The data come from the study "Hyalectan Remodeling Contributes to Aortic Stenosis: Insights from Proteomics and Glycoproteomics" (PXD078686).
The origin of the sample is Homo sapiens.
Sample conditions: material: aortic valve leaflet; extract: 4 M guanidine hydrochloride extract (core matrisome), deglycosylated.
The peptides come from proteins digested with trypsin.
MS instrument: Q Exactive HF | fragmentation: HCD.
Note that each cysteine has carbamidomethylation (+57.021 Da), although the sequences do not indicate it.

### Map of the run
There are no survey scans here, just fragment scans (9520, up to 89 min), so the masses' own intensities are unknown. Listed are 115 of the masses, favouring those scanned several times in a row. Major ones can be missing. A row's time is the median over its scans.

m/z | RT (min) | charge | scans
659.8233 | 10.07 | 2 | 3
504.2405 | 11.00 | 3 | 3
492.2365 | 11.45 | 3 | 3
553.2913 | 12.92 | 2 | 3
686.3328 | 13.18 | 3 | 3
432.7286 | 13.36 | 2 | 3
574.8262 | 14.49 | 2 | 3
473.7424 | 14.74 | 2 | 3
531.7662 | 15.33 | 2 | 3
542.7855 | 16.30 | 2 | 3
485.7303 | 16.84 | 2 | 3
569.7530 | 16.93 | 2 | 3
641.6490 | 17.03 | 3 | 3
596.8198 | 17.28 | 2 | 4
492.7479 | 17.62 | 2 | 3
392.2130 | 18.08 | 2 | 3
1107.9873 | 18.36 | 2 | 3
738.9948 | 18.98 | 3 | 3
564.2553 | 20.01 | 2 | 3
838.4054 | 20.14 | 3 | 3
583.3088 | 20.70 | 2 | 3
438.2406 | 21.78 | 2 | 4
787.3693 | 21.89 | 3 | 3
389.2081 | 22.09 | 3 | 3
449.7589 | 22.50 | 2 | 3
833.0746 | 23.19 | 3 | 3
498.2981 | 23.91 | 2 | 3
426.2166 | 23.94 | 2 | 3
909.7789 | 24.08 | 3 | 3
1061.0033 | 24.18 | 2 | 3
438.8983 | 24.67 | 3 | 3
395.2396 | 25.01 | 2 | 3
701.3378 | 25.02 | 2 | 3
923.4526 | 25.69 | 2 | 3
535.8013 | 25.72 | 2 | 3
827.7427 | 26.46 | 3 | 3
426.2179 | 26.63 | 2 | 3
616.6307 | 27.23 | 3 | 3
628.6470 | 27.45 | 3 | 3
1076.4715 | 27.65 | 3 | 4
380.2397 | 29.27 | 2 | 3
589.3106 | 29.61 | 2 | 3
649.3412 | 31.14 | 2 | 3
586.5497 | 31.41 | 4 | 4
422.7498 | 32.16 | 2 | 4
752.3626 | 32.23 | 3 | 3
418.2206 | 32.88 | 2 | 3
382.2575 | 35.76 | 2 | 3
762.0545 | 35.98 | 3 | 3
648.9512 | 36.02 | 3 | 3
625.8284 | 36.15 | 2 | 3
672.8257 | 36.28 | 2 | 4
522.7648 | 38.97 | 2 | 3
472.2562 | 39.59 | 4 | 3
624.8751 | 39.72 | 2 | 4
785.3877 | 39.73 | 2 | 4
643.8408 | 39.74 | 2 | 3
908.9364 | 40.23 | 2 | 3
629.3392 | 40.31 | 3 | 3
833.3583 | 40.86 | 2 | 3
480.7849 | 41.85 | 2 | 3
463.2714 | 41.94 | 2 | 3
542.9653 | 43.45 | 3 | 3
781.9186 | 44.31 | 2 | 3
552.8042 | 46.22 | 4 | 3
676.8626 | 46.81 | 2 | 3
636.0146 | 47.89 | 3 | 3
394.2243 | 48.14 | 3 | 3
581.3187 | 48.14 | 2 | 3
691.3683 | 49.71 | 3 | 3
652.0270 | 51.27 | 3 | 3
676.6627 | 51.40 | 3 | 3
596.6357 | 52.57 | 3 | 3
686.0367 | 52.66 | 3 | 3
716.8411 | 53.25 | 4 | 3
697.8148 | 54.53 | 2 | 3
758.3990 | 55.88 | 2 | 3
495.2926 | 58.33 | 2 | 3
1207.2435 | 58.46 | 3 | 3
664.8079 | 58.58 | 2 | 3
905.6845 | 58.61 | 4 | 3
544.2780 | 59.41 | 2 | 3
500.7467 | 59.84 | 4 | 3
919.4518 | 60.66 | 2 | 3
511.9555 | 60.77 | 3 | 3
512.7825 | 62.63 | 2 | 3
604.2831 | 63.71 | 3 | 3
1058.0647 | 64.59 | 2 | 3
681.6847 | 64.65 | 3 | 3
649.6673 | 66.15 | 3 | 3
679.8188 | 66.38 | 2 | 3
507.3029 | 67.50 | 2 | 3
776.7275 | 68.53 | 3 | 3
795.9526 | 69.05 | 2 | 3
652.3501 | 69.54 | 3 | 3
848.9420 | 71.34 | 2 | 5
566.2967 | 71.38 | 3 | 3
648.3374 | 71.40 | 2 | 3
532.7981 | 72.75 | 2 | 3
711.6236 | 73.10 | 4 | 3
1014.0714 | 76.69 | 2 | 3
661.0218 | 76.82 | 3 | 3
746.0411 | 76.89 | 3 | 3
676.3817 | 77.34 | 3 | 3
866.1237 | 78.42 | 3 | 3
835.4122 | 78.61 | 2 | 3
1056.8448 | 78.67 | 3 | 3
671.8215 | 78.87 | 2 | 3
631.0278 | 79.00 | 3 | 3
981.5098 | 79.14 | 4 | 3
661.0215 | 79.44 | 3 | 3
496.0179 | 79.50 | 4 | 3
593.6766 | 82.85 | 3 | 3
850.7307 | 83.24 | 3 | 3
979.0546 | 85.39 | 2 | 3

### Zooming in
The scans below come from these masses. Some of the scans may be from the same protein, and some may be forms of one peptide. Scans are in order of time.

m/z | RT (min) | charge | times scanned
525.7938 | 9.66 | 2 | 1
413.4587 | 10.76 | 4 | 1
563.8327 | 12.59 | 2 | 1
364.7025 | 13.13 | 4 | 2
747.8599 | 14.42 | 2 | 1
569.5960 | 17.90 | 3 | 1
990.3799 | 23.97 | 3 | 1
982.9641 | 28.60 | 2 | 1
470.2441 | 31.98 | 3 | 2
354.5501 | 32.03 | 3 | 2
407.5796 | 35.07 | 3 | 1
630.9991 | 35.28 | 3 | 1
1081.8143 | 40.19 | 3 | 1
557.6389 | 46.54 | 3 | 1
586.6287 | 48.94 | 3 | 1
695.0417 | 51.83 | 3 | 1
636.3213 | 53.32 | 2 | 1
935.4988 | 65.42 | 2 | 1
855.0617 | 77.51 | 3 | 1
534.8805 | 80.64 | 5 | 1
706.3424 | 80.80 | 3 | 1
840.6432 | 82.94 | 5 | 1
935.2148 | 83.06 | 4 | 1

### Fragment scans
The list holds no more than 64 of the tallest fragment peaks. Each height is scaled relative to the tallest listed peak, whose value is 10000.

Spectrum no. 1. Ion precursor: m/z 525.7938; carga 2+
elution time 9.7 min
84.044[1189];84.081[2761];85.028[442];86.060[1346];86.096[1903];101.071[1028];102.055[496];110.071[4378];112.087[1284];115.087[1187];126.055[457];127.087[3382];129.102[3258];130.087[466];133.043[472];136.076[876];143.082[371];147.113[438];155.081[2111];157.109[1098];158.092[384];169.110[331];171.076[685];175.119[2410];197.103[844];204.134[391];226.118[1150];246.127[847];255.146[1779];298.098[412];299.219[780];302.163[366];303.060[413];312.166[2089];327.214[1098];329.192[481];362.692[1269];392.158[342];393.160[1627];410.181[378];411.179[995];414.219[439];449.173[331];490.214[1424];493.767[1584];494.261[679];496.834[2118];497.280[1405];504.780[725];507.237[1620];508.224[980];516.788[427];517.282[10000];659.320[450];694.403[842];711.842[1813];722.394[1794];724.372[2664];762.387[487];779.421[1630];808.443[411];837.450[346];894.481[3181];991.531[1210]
Possible sequences:
1. RGTRYELR (prob. 60%)
2. something else (prob. 40%)
Marked peaks:
517.282,p-NH3++
894.481,y7+
175.119,y1+
86.096,imm(L/I)
112.087,imm(R-NH3)
84.044,imm(E-H2O)
157.109,y1-H2O+
136.076,imm(Y)
197.103,b2-NH3+
102.055,imm(E)
516.788,p-H2O++
158.092,y1-NH3+
837.450,y6+

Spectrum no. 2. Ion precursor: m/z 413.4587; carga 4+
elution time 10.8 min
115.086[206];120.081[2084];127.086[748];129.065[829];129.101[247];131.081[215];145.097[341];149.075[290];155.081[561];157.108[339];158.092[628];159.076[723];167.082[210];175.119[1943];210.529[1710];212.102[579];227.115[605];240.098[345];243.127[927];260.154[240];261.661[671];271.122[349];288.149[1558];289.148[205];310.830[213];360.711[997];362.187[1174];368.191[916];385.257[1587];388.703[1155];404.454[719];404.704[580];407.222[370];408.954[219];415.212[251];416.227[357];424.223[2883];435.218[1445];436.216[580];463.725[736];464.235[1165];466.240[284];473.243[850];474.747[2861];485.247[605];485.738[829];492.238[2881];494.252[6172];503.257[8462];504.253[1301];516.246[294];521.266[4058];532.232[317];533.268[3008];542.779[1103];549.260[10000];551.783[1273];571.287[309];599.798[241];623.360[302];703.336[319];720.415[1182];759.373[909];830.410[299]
Possible sequences:
1. RMFGGPGTASRPSSSR (prob. 99%)
Marked peaks:
549.260,b5+
503.257,y10++
494.252,y10-H2O++
521.266,a5+
533.268,y5+
424.223,y8++
492.238,b4+
474.747,y9++
120.081,imm(F)
175.119,y1+
288.149,b2+
435.218,b3+
551.783,y11++
388.703,y7++
542.779,y11-H2O++
368.191,y11+++
759.373,y7-NH3+
127.086,internal-GP-CO
159.076,internal-GT
158.092,y1-NH3+
436.216,y4+
212.102,internal-GGP
155.081,internal-GP
407.222,a3+
416.227,internal-TASR
271.122,b2-NH3+
157.108,y1-H2O+
703.336,b7+
532.232,b5-NH3+
571.287,y12-H2O++
830.410,y8-NH3+
516.246,y5-NH3+
599.798,b12-NH3++
260.154,a2+
408.954,p-H2O++++
131.081,internal-GT-CO

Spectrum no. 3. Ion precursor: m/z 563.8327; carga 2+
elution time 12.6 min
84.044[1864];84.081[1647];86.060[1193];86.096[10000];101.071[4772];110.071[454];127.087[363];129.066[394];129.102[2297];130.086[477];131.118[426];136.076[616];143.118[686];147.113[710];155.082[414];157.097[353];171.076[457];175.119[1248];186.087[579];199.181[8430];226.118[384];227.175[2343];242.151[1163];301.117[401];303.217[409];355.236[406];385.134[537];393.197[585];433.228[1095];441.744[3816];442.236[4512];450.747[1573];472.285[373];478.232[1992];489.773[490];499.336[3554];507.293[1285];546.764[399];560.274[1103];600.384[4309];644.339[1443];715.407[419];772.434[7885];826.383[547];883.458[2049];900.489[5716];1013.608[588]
Possible sequences:
1. LLQGDTPVRK (prob. 99%)
Marked peaks:
86.096,imm(L/I)
199.181,a2+
772.434,y7+
900.489,y8+
101.071,imm(Q)
442.236,y8-NH3++
600.384,y5+
441.744,y8-H2O++
499.336,y4+
227.175,b2+
129.102,y1-H2O+
883.458,y8-NH3+
84.044,imm(Q-NH3)
84.081,imm(K-NH3)
450.747,y8++
507.293,y9++
242.151,internal-LQ
147.113,y1+
186.087,internal-QG
130.086,y1-NH3+
715.407,y6+
303.217,y2+
355.236,b3+
301.117,internal-QGD

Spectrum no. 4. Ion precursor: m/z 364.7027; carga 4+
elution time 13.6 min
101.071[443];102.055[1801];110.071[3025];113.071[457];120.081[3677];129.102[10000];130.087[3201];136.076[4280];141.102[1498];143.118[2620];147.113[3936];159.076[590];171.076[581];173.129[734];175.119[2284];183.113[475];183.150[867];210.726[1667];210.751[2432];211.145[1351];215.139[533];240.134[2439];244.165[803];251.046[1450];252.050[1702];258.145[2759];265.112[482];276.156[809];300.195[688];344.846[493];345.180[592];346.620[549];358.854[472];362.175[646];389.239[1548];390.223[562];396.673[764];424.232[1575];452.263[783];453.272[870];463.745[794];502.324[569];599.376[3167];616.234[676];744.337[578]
Possible sequences:
1. KCYEKFPLELK with an M+1 precursor (prob. 55%)
2. something else (prob. 45%)
Marked peaks:
129.102,y1-H2O+
136.076,imm(Y)
147.113,y1+
120.081,imm(F)
130.087,y1-NH3+
599.376,y5+
102.055,imm(E)
389.239,y3+
453.272,internal-PLEL
300.195,y5++
502.324,y4+

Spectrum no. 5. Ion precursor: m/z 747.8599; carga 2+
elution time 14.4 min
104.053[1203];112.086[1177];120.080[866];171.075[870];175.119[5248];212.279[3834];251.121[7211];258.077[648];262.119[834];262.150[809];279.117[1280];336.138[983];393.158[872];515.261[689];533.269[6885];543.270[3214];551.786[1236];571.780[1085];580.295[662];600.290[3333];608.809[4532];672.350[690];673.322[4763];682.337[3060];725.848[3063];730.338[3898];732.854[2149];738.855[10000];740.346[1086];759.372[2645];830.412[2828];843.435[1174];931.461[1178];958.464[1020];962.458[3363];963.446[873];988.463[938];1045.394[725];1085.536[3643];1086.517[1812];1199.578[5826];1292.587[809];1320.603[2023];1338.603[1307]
Compared with scan 2, this peptide measures about 156.10 Da lighter. The peaks in common include that scan's y1+, y5+ and y11++. Moved by the same mass: scan 2's b3+ to 279.117 (b2+ here), b4+ to 336.138 (b3+ here), b5+ to 393.158 (b4+ here).
Possible sequences:
1. MFGGPGTASRPSSSR (prob. 99%)
Marked peaks:
738.855,p-H2O++
251.121,a2+
533.269,y5+
1199.578,y13-NH3+
175.119,y1+
608.809,y13++
1085.536,y11-NH3+
962.458,b10+
600.290,y13-NH3++
543.270,y11-NH3++
682.337,y14++
830.412,y8-NH3+
759.372,y7-NH3+
1320.603,b14+
279.117,b2+
551.786,y11++
104.053,imm(M)
931.461,y9-NH3+
112.086,imm(R-NH3)
571.780,y12-NH3++
336.138,b3+
393.158,b4+
120.080,imm(F)
262.119,internal-FGG
262.150,y2+
672.350,y6-NH3+
515.261,y5-H2O+
580.295,y12++

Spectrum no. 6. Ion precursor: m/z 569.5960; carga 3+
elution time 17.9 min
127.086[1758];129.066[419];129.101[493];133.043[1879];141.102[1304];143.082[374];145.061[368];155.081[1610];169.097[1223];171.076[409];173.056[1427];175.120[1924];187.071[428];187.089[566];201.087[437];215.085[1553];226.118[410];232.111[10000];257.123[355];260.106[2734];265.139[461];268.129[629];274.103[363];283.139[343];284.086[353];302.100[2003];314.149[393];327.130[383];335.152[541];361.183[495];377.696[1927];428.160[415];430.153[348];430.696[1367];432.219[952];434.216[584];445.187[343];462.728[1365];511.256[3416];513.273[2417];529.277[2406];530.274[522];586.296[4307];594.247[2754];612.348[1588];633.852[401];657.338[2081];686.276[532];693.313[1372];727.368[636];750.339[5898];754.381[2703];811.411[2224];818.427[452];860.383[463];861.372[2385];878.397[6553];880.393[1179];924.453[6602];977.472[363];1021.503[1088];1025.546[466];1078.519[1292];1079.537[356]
Possible sequences: unassigned
Some peaks fit a peptide that may have been co-isolated: CVQGVCVCR/2 at m/z 569.25, with y1+ 175.120, b2+ 260.106, y2+ 335.152, y3+ 434.216, b4+ 445.187, y4+ 594.247, y5+ 693.313, y6+ 750.339, y7+ 878.397, y8+ 977.472

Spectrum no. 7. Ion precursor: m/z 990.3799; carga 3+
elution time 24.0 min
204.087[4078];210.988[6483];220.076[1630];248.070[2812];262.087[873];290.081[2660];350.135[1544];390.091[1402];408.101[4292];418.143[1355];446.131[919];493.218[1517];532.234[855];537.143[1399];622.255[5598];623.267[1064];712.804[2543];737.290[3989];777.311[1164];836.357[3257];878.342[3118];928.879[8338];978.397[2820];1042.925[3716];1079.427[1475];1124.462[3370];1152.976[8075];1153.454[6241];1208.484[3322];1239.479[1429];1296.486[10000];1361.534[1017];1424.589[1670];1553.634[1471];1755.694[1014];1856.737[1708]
Possible sequences:
1. CSCEQGYEVTSDEKGCQDVDECASR (prob. 99%)
Marked peaks:
1296.486,y11+
928.879,y16++
1152.976,y20++
622.255,y5+
408.101,b3+
737.290,y6+
1042.925,y18++
1124.462,y19++
1208.484,y21-NH3++
836.357,y7+
878.342,y15++
978.397,y17++
248.070,b2+
290.081,internal-CE
712.804,y12++
1856.737,y16+
1424.589,y12+
220.076,a2+
350.135,internal-GYE
493.218,y4+
1079.427,y9+
1553.634,y13+
1239.479,y10+
390.091,b3-H2O+
537.143,b4+
777.311,y13++
1361.534,y23++
1755.694,y15+
262.087,internal-CE-CO

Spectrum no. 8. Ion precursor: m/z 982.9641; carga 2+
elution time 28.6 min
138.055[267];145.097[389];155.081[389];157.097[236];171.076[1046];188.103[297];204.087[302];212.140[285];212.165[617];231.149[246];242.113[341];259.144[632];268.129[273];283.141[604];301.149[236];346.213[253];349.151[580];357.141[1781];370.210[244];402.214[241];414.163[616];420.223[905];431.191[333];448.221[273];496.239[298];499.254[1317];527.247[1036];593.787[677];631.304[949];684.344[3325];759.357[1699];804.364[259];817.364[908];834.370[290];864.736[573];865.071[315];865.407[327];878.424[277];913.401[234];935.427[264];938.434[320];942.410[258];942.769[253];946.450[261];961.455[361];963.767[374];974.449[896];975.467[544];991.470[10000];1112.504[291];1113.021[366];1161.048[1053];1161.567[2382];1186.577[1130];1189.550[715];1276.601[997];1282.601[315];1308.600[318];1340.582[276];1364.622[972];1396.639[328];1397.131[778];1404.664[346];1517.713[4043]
Possible sequences:
1. GVSGFP(+15.99)GADGIP(+15.99)GHP(+15.99)GQGGPR (prob. 50%)
2. GVSGFP(+15.99)GADGIP(+15.99)GHPGQGGP(+15.99)R (prob. 25%)
3. something else (prob. 25%)
Marked peaks, taking the likeliest candidate:
991.470,y10+
1517.713,y16+
684.344,y7+
1161.567,y12+
357.141,internal-P(+15.99)GAD
759.357,y16++
171.076,internal-P(+15.99)G
527.247,internal-P(+15.99)GADGI
1276.601,y13+
420.223,a5+
974.449,b11+
414.163,internal-P(+15.99)GADG
283.141,b4-H2O+
155.081,internal-GP
1404.664,y15+
242.113,internal-P(+15.99)GA
496.239,y10++
878.424,y9+
448.221,b5+
157.097,b2+
301.149,b4+

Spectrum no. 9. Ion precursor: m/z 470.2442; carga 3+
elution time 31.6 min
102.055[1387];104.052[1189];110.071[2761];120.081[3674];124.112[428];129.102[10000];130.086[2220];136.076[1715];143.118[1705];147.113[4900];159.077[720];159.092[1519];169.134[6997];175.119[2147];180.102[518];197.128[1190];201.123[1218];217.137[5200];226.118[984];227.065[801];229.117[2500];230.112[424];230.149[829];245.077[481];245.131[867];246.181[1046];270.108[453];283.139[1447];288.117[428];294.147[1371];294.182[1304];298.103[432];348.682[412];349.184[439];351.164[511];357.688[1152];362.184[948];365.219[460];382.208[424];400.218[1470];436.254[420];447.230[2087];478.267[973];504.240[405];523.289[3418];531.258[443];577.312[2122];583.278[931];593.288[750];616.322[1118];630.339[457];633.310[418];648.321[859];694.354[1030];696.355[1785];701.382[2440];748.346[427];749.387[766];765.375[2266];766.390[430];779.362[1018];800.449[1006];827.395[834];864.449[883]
Possible sequences:
1. IMGDKVASEALM(+15.99)K (prob. 99%)
Marked peaks:
129.102,y1-H2O+
217.137,a2+
147.113,y1+
701.382,y7-CH4SO+
765.375,y7+
130.086,y1-NH3+
400.218,internal-GDKV
102.055,imm(E)
294.147,y2+
104.052,imm(M)
616.322,y12-CH4SO++
694.354,y6+
800.449,y8-CH4SO+
478.267,y4+
864.449,y8+
245.131,b2+
648.321,y12++
230.149,y2-CH4SO+
270.108,internal-ASE-H2O
349.184,b7-H2O++
288.117,internal-ASE
748.346,y7-NH3+

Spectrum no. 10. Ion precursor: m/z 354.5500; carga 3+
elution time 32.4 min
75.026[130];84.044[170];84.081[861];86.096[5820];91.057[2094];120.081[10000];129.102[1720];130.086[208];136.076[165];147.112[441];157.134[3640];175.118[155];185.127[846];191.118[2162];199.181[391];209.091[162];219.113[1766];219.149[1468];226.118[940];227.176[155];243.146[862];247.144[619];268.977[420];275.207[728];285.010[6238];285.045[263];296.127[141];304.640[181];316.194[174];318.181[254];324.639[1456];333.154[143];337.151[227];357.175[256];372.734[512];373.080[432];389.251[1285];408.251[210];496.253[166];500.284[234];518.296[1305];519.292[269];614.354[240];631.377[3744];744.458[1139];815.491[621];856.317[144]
Possible sequences:
1. VFAILENKK (prob. 99%)
Marked peaks:
120.081,imm(F)
86.096,imm(L/I)
631.377,y5+
157.134,internal-AI-CO
191.118,internal-FA-CO
219.113,internal-FA
129.102,y1-H2O+
219.149,a2+
518.296,y4+
389.251,y3+
744.458,y6+
243.146,internal-NK
84.081,imm(K-NH3)
185.127,internal-AI
275.207,y2+
815.491,y7+
247.144,b2+
372.734,y6++
147.112,y1+
199.181,internal-IL-CO
357.175,internal-LEN
318.181,b3+
614.354,y5-NH3+
500.284,y4-H2O+
408.251,y7++
130.086,y1-NH3+
316.194,y5++
84.044,imm(E-H2O)
227.176,internal-IL

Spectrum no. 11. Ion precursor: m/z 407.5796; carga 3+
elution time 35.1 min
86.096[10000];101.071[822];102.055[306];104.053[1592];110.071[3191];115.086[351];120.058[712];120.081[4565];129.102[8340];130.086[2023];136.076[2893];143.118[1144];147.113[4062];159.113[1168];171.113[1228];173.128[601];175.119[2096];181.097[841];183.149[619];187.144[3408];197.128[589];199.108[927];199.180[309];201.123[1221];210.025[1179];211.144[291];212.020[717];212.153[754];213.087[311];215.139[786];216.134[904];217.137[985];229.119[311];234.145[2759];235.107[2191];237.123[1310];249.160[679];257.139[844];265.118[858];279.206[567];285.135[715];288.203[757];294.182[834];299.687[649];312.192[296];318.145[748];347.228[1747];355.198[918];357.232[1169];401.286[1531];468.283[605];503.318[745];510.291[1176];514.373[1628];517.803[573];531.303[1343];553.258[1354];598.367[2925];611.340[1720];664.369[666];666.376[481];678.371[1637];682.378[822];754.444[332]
Possible sequences:
1. VKPTLATYLSK (prob. 99%)
Marked peaks:
86.096,imm(L/I)
129.102,y1-H2O+
147.113,y1+
136.076,imm(Y)
234.145,y2+
130.086,y1-NH3+
347.228,y3+
611.340,y5+
510.291,y4+
216.134,y2-H2O+
294.182,internal-PTL-H2O
682.378,y6+
664.369,y6-H2O+
312.192,internal-PTL
211.144,b2-NH3+

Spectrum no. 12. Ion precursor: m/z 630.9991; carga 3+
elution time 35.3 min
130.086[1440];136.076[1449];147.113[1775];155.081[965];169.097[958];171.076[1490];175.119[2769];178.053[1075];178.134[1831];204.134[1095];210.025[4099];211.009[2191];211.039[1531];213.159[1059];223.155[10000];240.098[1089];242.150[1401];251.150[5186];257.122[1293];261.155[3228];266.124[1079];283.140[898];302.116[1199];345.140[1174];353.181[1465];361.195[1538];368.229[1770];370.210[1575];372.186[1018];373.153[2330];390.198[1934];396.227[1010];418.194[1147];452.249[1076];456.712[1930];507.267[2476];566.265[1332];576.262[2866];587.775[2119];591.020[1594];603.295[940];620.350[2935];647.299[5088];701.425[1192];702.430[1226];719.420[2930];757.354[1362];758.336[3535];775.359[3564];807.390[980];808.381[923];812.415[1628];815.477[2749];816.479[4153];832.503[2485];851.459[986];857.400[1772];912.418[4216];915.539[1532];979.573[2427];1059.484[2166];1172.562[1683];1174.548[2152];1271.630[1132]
Possible sequences:
1. HIQQIVLFHQAGEEGGK (prob. 99%)
Marked peaks:
223.155,a2+
251.150,b2+
647.299,y7+
912.418,y9+
775.359,y8+
758.336,y8-NH3+
261.155,y3+
620.350,b5+
719.420,b6+
576.262,y6+
815.477,b7-NH3+
832.503,b7+
507.267,b4+
979.573,b8+
1059.484,y10+
390.198,y4+
456.712,y9++
147.113,y1+
1172.562,y11+
812.415,y15-NH3++
370.210,internal-IQQ
361.195,b3-H2O+
130.086,y1-NH3+
242.150,internal-IQ
757.354,y8-H2O+
257.122,internal-QQ
1271.630,y12+
204.134,y2+
266.124,internal-HQ
213.159,internal-IV
372.186,y4-H2O+

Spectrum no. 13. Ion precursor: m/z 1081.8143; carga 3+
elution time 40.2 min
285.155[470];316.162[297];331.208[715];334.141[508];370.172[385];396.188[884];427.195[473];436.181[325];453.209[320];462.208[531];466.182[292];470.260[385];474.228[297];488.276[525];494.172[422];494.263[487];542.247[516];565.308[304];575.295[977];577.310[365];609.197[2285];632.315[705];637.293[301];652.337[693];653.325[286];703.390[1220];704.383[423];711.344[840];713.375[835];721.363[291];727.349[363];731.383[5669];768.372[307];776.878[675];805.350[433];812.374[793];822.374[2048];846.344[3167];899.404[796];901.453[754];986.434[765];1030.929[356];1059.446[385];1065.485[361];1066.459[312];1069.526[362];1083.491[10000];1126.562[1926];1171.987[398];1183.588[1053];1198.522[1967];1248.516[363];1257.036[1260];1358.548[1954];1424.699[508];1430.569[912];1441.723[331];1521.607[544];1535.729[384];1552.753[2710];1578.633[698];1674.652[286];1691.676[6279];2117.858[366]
Possible sequences: no peptide assigned

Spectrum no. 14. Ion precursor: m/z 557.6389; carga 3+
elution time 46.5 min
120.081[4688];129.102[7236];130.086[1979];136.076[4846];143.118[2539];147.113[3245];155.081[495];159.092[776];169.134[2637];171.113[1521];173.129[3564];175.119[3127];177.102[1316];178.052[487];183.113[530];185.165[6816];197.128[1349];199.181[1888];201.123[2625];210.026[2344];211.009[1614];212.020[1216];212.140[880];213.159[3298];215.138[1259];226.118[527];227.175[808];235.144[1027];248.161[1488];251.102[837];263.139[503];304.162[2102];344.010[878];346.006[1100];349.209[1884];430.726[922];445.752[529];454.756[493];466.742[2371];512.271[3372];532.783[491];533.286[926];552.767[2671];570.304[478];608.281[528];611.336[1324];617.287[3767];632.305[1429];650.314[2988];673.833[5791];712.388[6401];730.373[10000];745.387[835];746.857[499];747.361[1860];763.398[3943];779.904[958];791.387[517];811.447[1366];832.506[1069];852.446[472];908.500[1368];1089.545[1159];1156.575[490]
Possible sequences:
1. GSTFKEIPVTVYTTK (prob. 99%)
Marked peaks:
129.102,y1-H2O+
712.388,y6+
136.076,imm(Y)
120.081,imm(F)
763.398,b7+
512.271,y4+
147.113,y1+
650.314,b6+
130.086,y1-NH3+
349.209,y3+
248.161,y2+
632.305,b6-H2O+
908.500,y8+
811.447,y7+
611.336,y5+
430.726,b8++
745.387,b7-H2O+
445.752,y8-H2O++
454.756,y8++

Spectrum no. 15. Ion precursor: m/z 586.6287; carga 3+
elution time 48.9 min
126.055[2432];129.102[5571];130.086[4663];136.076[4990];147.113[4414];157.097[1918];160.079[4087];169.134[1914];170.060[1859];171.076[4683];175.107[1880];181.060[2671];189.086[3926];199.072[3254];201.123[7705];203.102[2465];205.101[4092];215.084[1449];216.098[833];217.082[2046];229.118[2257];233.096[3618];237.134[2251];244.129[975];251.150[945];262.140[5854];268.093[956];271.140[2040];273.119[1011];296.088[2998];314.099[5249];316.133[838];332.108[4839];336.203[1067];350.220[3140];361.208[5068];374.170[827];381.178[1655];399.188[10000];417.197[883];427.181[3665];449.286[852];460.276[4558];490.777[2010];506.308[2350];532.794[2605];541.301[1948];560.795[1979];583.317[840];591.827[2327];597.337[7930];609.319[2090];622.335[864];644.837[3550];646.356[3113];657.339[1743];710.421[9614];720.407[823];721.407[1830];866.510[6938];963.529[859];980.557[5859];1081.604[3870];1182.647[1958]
Possible sequences:
1. ESDIMTTNGVIHVVDK (prob. 99%)
Marked peaks:
710.421,y6+
597.337,y5+
201.123,internal-DI-CO
866.510,y8+
980.557,y9+
262.140,y2+
129.102,y1-H2O+
314.099,b3-H2O+
361.208,y3+
332.108,b3+
130.086,y1-NH3+
460.276,y4+
147.113,y1+
205.101,internal-MT-CO
189.086,a2+
1081.604,y10+
427.181,b4-H2O+
233.096,internal-MT
199.072,b2-H2O+
350.220,internal-VIH
532.794,y10-NH3++
203.102,internal-TT
591.827,y11++
229.118,internal-DI
237.134,internal-HV
217.082,b2+
271.140,internal-NGV
490.777,y9++
1182.647,y11+
541.301,y10++
157.097,internal-GV
175.107,internal-TT-CO
657.339,y12++
215.084,internal-MT-H2O
336.203,internal-HVV
273.119,internal-TNG
244.129,y2-H2O+
251.150,internal-IH
963.529,y9-NH3+
449.286,internal-VIHV
583.317,y11-NH3++
216.098,internal-TN
374.170,internal-TTNG

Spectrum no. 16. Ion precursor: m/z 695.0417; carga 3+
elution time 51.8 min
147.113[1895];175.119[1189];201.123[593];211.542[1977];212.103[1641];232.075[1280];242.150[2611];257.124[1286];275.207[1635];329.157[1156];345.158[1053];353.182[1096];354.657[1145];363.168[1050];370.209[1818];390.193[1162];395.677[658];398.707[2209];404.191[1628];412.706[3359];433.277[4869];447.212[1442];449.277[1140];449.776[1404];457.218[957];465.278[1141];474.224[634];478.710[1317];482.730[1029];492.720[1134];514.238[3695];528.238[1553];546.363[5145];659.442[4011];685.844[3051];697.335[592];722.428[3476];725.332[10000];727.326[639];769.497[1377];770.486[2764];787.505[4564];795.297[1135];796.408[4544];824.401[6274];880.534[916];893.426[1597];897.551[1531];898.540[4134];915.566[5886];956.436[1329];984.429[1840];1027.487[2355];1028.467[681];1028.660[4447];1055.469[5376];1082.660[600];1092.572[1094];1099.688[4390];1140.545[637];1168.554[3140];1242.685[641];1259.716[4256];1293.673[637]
Possible sequences:
1. GRDQGPNVCALQQILGTKK (prob. 99%)
Marked peaks:
725.332,b7+
824.401,b8+
915.566,y8+
1055.469,b10+
546.363,y5+
433.277,y4+
787.505,y7+
796.408,a8+
1099.688,y10+
1259.716,y11+
898.540,y8-NH3+
659.442,y6+
514.238,b5+
412.706,b8++
1168.554,b11+
770.486,y7-NH3+
242.150,internal-LQ
147.113,y1+
984.429,b9+
370.209,internal-LQQ
212.103,internal-PN
275.207,y2+
404.191,b8-NH3++
528.238,b10++
897.551,y8-H2O+
449.776,y8-NH3++
769.497,y7-H2O+
956.436,a9+
257.124,internal-QQ
232.075,internal-CA
329.157,b3+
354.657,b7-NH3++
449.277,y8-H2O++
492.720,b9++
345.158,internal-CAL
363.168,b7++
457.218,b4+
1242.685,y11-NH3+
1082.660,y10-NH3+
697.335,a7+

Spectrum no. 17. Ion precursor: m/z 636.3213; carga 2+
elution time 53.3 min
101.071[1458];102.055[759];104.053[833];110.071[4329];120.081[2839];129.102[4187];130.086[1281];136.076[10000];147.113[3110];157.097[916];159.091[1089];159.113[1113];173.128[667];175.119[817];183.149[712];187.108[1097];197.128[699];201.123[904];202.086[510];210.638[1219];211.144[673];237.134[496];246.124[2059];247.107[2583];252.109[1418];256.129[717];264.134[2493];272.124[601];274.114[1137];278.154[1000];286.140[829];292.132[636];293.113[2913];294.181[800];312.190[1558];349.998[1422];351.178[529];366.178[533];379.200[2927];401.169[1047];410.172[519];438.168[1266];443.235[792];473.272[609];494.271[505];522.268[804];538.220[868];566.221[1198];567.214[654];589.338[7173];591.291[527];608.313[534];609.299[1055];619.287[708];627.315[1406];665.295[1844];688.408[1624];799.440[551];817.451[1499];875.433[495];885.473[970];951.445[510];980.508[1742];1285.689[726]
Possible sequences:
1. QYYEVPITMK (prob. 99%)
Marked peaks:
136.076,imm(Y)
589.338,y5+
129.102,y1-H2O+
147.113,y1+
379.200,y3+
293.113,internal-YE
264.134,a2+
665.295,b5-H2O+
980.508,y8+
688.408,y6+
312.190,internal-PIT
817.451,y7+
101.071,a1+
627.315,p-H2O++
130.086,y1-NH3+
438.168,b3-NH3+
566.221,b4-H2O+
274.114,b2-H2O+
278.154,y2+
104.053,imm(M)
294.181,internal-PIT-H2O
443.235,internal-PITM
102.055,imm(E)
183.149,internal-PI-CO
197.128,internal-VP
211.144,internal-PI
567.214,b4-NH3+
292.132,b2+
799.440,y7-H2O+
875.433,b7-H2O+

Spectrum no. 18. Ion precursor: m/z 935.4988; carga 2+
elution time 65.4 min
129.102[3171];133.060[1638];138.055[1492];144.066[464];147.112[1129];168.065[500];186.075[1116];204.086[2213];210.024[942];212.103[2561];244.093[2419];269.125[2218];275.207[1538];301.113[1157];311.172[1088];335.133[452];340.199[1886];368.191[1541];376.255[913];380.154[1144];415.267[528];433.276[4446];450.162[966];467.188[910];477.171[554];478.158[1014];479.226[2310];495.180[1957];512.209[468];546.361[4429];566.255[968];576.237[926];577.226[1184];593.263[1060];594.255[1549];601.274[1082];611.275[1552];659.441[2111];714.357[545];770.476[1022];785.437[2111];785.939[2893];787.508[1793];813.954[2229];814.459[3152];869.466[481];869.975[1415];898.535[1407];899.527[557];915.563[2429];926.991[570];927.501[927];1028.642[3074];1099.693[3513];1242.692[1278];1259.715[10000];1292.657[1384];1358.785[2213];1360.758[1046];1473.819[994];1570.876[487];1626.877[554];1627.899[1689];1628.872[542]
Compared with scan 16, the neutral mass is about 213.12 Da lighter. Shared peaks include scan 16's y2+, y4+, y5+, y6+, y7+, y8+, y10+ and y11+. Moved by the same mass: that scan's b4+ to 244.093 (b2+ here), b5+ to 301.113 (b3+ here), b7+ to 512.209 (b5+ here), b8+ to 611.275 (b6+ here).
Possible sequences:
1. DQGPNVCALQQILGTKK (prob. 99%)
Marked peaks:
1259.715,y11+
433.276,y4+
546.361,y5+
1099.693,y10+
129.102,y1-H2O+
814.459,y15++ M+1
1028.642,y9+
785.939,y14++ M+1
212.103,internal-PN
915.563,y8+
244.093,b2+
813.954,y15++
269.125,internal-GPN
1358.785,y12+
659.441,y6+
785.437,y14++
495.180,b5-NH3+
787.508,y7+
611.275,b6+
594.255,b6-NH3+
368.191,internal-GPNV
275.207,y2+
898.535,y8-NH3+
1242.692,y11-NH3+
301.113,b3+
380.154,b4-H2O+
147.112,y1+
311.172,internal-PNV
593.263,b6-H2O+
770.476,y7-NH3+
376.255,y3+
926.991,p-NH3++
1626.877,y15+
415.267,y4-H2O+
869.466,y16-NH3++
512.209,b5+

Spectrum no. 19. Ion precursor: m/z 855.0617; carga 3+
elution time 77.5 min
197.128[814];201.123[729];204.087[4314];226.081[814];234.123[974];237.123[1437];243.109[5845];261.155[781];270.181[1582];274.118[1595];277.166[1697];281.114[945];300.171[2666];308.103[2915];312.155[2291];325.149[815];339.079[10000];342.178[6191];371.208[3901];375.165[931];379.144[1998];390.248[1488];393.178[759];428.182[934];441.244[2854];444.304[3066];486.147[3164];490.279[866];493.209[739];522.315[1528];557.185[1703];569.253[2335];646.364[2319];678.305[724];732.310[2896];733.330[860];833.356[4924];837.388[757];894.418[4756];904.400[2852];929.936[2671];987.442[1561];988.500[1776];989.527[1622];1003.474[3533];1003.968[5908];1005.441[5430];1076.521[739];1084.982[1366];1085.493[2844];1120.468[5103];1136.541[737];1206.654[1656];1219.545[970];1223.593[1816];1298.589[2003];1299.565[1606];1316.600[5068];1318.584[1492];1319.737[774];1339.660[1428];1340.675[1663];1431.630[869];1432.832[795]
Possible sequences:
1. NQVVLTMTNMDPVDTATYYCAR (prob. 99%)
Marked peaks:
342.178,b3+
243.109,b2+
1005.441,y8+
1120.468,y9+
1316.600,y11+
833.356,y6+
732.310,y5+
441.244,b4+
904.400,y7+
569.253,y4+
312.155,internal-DPV
1298.589,y11-H2O+
1299.565,y11-NH3+
987.442,y8-H2O+
1219.545,y10+
428.182,internal-TYY
1431.630,y12+
325.149,b3-NH3+
226.081,b2-NH3+

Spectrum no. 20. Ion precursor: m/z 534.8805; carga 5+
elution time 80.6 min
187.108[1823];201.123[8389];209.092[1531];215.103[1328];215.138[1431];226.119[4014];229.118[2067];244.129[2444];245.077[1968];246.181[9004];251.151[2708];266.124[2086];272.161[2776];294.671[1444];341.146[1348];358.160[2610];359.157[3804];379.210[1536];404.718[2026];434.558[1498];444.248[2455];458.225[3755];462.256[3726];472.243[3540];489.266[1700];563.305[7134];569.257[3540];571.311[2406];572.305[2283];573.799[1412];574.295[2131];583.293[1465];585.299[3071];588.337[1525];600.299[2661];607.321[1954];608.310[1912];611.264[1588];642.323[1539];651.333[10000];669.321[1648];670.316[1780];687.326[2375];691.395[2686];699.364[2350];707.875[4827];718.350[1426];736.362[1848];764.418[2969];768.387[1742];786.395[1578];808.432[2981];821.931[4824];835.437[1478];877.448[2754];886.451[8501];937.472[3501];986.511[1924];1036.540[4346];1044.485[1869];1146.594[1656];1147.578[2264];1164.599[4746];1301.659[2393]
Possible sequences:
1. VDKDLQSLEDILHQVEN(+0.98)KTSEVK with an M+2 precursor (prob. 70%)
2. VDKDLQSLEDILHQ(+0.98)VENKTSEVK with an M+2 precursor (prob. 15%)
3. VDKDLQSLEDILHQVENKTSEVK with an M+3 precursor (prob. 5%)
Marked peaks, taking the likeliest candidate:
246.181,y2+
563.305,y5+
359.157,internal-DKD
458.225,b4+
462.256,y4+
472.243,internal-DKDL
691.395,y6+
358.160,internal-LED
444.248,y4-H2O+
571.311,b5+
699.364,b6+
1147.578,b20++
187.108,a2+
768.387,b7-H2O+
786.395,b7+
379.210,internal-LHQ
215.103,b2+

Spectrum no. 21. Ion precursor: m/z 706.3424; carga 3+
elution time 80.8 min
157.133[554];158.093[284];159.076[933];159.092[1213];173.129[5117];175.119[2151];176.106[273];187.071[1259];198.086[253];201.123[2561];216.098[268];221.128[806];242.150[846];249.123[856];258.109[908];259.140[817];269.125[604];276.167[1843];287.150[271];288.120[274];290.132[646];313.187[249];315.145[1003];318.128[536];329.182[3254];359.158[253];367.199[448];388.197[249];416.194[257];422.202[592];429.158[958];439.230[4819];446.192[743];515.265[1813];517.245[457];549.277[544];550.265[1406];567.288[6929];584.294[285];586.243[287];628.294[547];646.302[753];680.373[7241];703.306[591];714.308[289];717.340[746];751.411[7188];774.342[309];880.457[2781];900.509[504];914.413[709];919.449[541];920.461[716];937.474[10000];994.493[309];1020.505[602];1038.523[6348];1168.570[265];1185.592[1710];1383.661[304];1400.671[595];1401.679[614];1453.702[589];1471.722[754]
Possible sequences:
1. SLQWMAGGTFTGEALQYTR (prob. 99%)
Marked peaks:
937.474,y8+
680.373,y5+
751.411,y6+
567.288,y4+
1038.523,y9+
173.129,a2+
439.230,y3+
329.182,b3+
880.457,y7+
201.123,b2+
175.119,y1+
276.167,y2+
515.265,b4+
1185.592,y10+
550.265,y4-NH3+
187.071,internal-GE
159.092,imm(W)
315.145,internal-QW
159.076,internal-GT
258.109,internal-GEA
249.123,internal-TF
242.150,internal-LQ
259.140,y2-NH3+
221.128,internal-TF-CO
1471.722,y14+
646.302,b5+
717.340,b6+
914.413,b9-H2O+
290.132,internal-WM-CO
1401.679,y13+ M+1
1020.505,y9-H2O+
1400.671,y13+
422.202,y3-NH3+
1453.702,y14-H2O+
628.294,b5-H2O+
549.277,y4-H2O+
318.128,internal-WM
367.199,y6-H2O++
1383.661,y13-NH3+
584.294,y10-H2O++
158.093,y1-NH3+
288.120,internal-TGE
287.150,internal-QW-CO
216.098,internal-GGT
1168.570,y10-NH3+
198.086,internal-GGT-H2O
359.158,internal-TGEA
313.187,internal-ALQ

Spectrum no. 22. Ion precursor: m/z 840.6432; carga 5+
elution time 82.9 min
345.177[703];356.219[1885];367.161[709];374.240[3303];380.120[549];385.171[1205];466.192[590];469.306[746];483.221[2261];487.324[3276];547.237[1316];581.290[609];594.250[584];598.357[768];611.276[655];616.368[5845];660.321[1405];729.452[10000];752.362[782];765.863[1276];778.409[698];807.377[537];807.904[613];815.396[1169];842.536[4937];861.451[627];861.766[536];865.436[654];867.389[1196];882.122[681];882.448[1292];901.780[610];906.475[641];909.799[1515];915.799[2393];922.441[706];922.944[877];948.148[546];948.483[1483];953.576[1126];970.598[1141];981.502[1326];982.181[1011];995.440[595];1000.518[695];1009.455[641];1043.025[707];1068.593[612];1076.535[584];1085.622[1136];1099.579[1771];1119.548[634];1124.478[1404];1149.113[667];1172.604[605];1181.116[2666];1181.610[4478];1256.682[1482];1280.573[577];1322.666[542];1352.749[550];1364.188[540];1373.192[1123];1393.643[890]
Possible sequences:
1. SKESDIM(+15.99)TTN(+0.98)GVIHVVDKLLYPADTPVGNDQLLEILNK with an M+2 precursor (prob. 90%)
Marked peaks:
729.452,y6+
616.368,y5+
842.536,y7+
1181.610,b21++ M+1
374.240,y3+
487.324,y4+
1181.116,b21++
915.799,b25+++
483.221,internal-PVGND
356.219,y6-H2O++
1099.579,b20++
948.483,b26+++ M+1
1256.682,y11+
660.321,b6+
1124.478,b10+
547.237,b5+
765.863,b14++
385.171,internal-PADT
815.396,b15++
970.598,y8+
1085.622,y9+
953.576,y8-NH3+
1373.192,b25++
1393.643,b13+
922.944,b17++ M+1
598.357,y5-H2O+
469.306,internal-LLEI
1043.025,b19++
922.441,b17++
345.177,b3+
1000.518,y18++
882.122,b24+++
611.276,internal-PVGNDQ
1009.455,b9+
861.451,y16-H2O++
1068.593,y9-NH3+
581.290,internal-PADTPV
1172.604,b21-NH3++
1076.535,b30+++
1280.573,b12+
948.148,b26+++
1322.666,b24++
1364.188,b25-H2O++

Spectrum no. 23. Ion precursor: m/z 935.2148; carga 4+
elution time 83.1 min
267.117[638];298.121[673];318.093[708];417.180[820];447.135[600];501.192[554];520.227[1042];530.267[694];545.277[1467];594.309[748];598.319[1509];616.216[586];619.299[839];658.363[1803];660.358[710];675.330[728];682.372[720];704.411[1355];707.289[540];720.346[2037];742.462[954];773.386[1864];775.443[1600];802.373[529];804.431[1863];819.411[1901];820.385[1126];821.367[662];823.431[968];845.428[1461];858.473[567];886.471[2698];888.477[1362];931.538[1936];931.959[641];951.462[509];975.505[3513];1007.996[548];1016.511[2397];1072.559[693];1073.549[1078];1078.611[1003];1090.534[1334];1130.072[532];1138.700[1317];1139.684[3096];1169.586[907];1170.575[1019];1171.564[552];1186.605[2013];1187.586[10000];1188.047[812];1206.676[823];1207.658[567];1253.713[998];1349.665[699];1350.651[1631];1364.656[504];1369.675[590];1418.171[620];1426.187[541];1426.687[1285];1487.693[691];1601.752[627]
Possible sequences:
1. DLKNGMIIPSMYNNLGLFINHYPN(+0.98)GVVTVNCAR with an M+2 precursor (prob. 65%)
2. DLKN(+0.98)GMIIPSMYNNLGLFINHYPNGVVTVNCAR with an M+2 precursor (prob. 20%)
Marked peaks, taking the likeliest candidate:
1187.586,y11+
975.505,y9+
1016.511,y18++
720.346,y6+
819.411,y7+
1350.651,y12+
1090.534,y10+
1426.687,y25++ M+1
520.227,y4+
619.299,y5+
1601.752,y14+
1007.996,y18-NH3++
1426.187,y25++
1130.072,y20++

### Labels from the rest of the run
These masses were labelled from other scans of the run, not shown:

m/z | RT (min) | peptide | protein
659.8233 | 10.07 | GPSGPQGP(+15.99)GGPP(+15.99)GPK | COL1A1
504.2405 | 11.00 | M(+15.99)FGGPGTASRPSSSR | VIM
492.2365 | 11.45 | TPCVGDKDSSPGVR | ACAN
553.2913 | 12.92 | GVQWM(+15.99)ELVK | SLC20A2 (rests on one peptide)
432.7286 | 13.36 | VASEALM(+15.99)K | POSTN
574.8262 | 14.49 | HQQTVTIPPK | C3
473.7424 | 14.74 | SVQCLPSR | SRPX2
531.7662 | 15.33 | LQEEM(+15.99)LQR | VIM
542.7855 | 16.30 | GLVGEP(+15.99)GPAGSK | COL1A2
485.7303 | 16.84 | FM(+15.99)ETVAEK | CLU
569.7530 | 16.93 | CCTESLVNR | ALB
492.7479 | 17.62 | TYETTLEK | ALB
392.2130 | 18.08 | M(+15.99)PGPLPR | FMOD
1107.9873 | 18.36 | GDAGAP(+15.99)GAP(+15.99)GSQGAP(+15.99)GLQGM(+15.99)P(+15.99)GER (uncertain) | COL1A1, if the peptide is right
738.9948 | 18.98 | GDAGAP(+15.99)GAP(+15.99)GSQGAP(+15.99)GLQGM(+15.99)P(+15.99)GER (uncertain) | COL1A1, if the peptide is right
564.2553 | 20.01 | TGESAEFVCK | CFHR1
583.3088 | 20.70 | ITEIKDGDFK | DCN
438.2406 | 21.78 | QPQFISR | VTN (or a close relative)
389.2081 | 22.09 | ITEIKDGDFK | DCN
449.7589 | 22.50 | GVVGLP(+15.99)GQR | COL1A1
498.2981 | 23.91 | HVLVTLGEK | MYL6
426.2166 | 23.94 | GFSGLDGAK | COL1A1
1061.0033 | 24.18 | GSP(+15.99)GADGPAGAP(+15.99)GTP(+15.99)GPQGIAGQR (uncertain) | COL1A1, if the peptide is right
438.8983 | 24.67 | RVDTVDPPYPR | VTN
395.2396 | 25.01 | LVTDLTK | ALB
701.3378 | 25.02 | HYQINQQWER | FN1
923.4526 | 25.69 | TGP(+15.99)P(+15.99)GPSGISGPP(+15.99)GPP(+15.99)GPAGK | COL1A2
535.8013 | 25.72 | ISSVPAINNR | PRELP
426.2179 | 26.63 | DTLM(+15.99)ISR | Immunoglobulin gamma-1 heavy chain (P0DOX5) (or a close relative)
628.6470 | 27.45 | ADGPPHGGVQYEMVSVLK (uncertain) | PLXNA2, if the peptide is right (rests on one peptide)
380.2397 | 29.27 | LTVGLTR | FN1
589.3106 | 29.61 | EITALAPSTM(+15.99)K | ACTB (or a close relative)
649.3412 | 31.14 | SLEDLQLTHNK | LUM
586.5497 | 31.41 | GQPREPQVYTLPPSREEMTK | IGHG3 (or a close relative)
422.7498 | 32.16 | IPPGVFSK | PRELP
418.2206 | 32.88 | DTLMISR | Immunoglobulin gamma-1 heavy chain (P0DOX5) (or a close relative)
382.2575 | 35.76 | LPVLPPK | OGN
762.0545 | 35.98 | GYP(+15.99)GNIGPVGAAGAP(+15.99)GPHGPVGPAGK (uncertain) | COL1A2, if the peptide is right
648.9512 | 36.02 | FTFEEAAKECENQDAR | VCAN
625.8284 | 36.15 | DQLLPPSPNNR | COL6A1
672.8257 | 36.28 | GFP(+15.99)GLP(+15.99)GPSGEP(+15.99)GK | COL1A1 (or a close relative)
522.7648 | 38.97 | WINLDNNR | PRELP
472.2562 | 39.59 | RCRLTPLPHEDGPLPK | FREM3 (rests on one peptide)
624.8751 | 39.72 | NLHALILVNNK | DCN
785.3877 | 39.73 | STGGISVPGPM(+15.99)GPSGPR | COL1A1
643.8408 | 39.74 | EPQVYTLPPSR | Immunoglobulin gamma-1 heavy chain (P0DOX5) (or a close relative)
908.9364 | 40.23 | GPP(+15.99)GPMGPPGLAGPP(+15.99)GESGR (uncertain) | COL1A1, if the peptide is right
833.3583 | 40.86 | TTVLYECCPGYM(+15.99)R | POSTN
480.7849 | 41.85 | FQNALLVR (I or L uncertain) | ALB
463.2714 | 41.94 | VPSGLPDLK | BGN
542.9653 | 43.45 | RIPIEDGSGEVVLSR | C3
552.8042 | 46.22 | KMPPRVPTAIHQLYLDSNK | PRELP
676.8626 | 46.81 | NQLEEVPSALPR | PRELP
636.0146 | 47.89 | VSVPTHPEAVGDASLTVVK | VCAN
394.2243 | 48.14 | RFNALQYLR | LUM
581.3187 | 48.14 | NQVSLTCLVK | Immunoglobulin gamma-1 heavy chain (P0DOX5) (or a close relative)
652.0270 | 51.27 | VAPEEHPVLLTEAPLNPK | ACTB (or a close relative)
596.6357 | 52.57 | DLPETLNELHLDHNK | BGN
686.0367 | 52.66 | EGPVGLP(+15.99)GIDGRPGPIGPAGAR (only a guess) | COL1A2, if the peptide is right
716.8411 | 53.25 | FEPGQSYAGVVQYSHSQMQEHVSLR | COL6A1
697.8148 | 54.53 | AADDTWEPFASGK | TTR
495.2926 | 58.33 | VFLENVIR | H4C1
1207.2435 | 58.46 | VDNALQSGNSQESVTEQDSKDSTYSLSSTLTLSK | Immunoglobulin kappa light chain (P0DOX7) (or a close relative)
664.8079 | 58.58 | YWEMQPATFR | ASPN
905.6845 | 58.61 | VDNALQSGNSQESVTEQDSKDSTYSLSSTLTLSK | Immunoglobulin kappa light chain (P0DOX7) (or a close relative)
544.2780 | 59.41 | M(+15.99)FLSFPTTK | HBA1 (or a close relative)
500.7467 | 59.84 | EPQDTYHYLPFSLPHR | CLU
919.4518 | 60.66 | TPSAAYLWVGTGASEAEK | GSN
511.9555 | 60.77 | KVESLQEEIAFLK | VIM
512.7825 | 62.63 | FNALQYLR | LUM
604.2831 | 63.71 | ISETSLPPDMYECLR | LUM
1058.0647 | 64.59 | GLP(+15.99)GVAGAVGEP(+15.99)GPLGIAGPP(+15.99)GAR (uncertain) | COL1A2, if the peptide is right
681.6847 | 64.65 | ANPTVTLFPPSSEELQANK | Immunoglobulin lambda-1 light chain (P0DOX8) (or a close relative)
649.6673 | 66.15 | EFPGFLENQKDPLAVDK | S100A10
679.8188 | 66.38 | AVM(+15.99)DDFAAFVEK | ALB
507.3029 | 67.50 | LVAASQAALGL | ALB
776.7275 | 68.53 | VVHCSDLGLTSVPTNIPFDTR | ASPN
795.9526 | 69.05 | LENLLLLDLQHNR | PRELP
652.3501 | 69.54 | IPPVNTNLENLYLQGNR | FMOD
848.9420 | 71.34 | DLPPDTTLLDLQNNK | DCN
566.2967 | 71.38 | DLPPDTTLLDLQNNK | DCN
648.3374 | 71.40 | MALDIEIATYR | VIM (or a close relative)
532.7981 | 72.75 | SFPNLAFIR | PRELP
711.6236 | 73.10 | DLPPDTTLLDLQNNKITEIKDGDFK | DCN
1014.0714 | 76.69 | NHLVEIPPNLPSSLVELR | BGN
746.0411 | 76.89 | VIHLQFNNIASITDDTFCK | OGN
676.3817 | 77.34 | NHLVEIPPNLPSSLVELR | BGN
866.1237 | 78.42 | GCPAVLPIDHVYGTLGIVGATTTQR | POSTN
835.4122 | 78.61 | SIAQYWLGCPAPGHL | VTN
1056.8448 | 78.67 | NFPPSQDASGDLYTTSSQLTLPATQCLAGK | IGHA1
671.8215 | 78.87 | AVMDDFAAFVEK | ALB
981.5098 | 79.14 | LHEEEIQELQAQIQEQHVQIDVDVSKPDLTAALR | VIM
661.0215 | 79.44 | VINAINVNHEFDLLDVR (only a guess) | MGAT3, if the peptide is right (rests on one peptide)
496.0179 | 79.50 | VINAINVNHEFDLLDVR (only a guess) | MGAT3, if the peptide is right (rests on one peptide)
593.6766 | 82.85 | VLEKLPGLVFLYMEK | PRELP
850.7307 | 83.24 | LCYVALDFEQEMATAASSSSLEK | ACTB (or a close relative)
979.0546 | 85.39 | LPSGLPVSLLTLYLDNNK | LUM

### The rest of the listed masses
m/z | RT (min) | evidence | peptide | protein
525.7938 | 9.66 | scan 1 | RGTRYELR (uncertain) | -
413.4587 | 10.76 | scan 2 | RMFGGPGTASRPSSSR | VIM
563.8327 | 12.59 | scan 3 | LLQGDTPVRK | POSTN
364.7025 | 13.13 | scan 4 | KCYEKFPLELK with an M+1 precursor (uncertain) | LIMS1, if the peptide is right
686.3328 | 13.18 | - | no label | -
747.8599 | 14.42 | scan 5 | MFGGPGTASRPSSSR | VIM
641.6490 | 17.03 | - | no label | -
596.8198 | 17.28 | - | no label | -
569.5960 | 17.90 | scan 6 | no label | -
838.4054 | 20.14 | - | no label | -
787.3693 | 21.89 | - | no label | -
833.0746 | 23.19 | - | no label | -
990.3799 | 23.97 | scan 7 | CSCEQGYEVTSDEKGCQDVDECASR | LTBP2
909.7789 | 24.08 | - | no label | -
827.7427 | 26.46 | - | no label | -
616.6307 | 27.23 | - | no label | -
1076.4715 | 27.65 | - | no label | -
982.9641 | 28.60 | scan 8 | GVSGFP(+15.99)GADGIP(+15.99)GHP(+15.99)GQGGPR (uncertain) | COL4A2, if the peptide is right
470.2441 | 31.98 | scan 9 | IMGDKVASEALM(+15.99)K | POSTN
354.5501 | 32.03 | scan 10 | VFAILENKK | TNC
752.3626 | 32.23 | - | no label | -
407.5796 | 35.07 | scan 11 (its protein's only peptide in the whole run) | VKPTLATYLSK | SFRP4 (rests on one peptide)
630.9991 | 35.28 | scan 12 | HIQQIVLFHQAGEEGGK | CCDC80
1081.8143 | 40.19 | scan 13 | no label | -
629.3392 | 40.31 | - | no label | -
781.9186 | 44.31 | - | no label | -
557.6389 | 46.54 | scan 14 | GSTFKEIPVTVYTTK | POSTN
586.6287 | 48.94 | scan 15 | ESDIMTTNGVIHVVDK | POSTN
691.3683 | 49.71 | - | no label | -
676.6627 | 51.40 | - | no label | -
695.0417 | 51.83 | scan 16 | GRDQGPNVCALQQILGTKK | POSTN
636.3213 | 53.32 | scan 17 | QYYEVPITMK | CCDC80
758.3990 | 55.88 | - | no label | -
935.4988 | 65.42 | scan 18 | DQGPNVCALQQILGTKK | POSTN
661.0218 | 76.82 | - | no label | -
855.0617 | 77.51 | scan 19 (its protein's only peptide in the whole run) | NQVVLTMTNMDPVDTATYYCAR | IGHV2-70D (or a close relative) (rests on one peptide)
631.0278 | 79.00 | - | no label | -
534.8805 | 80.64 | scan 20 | VDKDLQSLEDILHQVEN(+0.98)KTSEVK with an M+2 precursor (uncertain) | FGG
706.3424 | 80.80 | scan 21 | SLQWMAGGTFTGEALQYTR | COL6A1
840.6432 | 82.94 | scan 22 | SKESDIM(+15.99)TTN(+0.98)GVIHVVDKLLYPADTPVGNDQLLEILNK with an M+2 precursor | POSTN
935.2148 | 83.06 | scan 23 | DLKNGMIIPSMYNNLGLFINHYPN(+0.98)GVVTVNCAR with an M+2 precursor (uncertain) | POSTN

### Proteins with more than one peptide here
- Scans 2 and 5: 2 peptides of Vimentin (VIM, P08670). These scans cover residues 13-28 of its 466 residues.
- Scans 3, 9, 14, 15, 16, 18, 22 and 23: 8 peptides of Periostin (POSTN, Q15063). These scans cover residues 36-54, 178-210, 290-302, 609-646, 658-672 and 807-816 of its 836 residues.
- Scans 12 and 17: 2 peptides of Coiled-coil domain-containing protein 80 (CCDC80, Q76M96). These scans cover residues 183-199 and 725-734 of its 950 residues.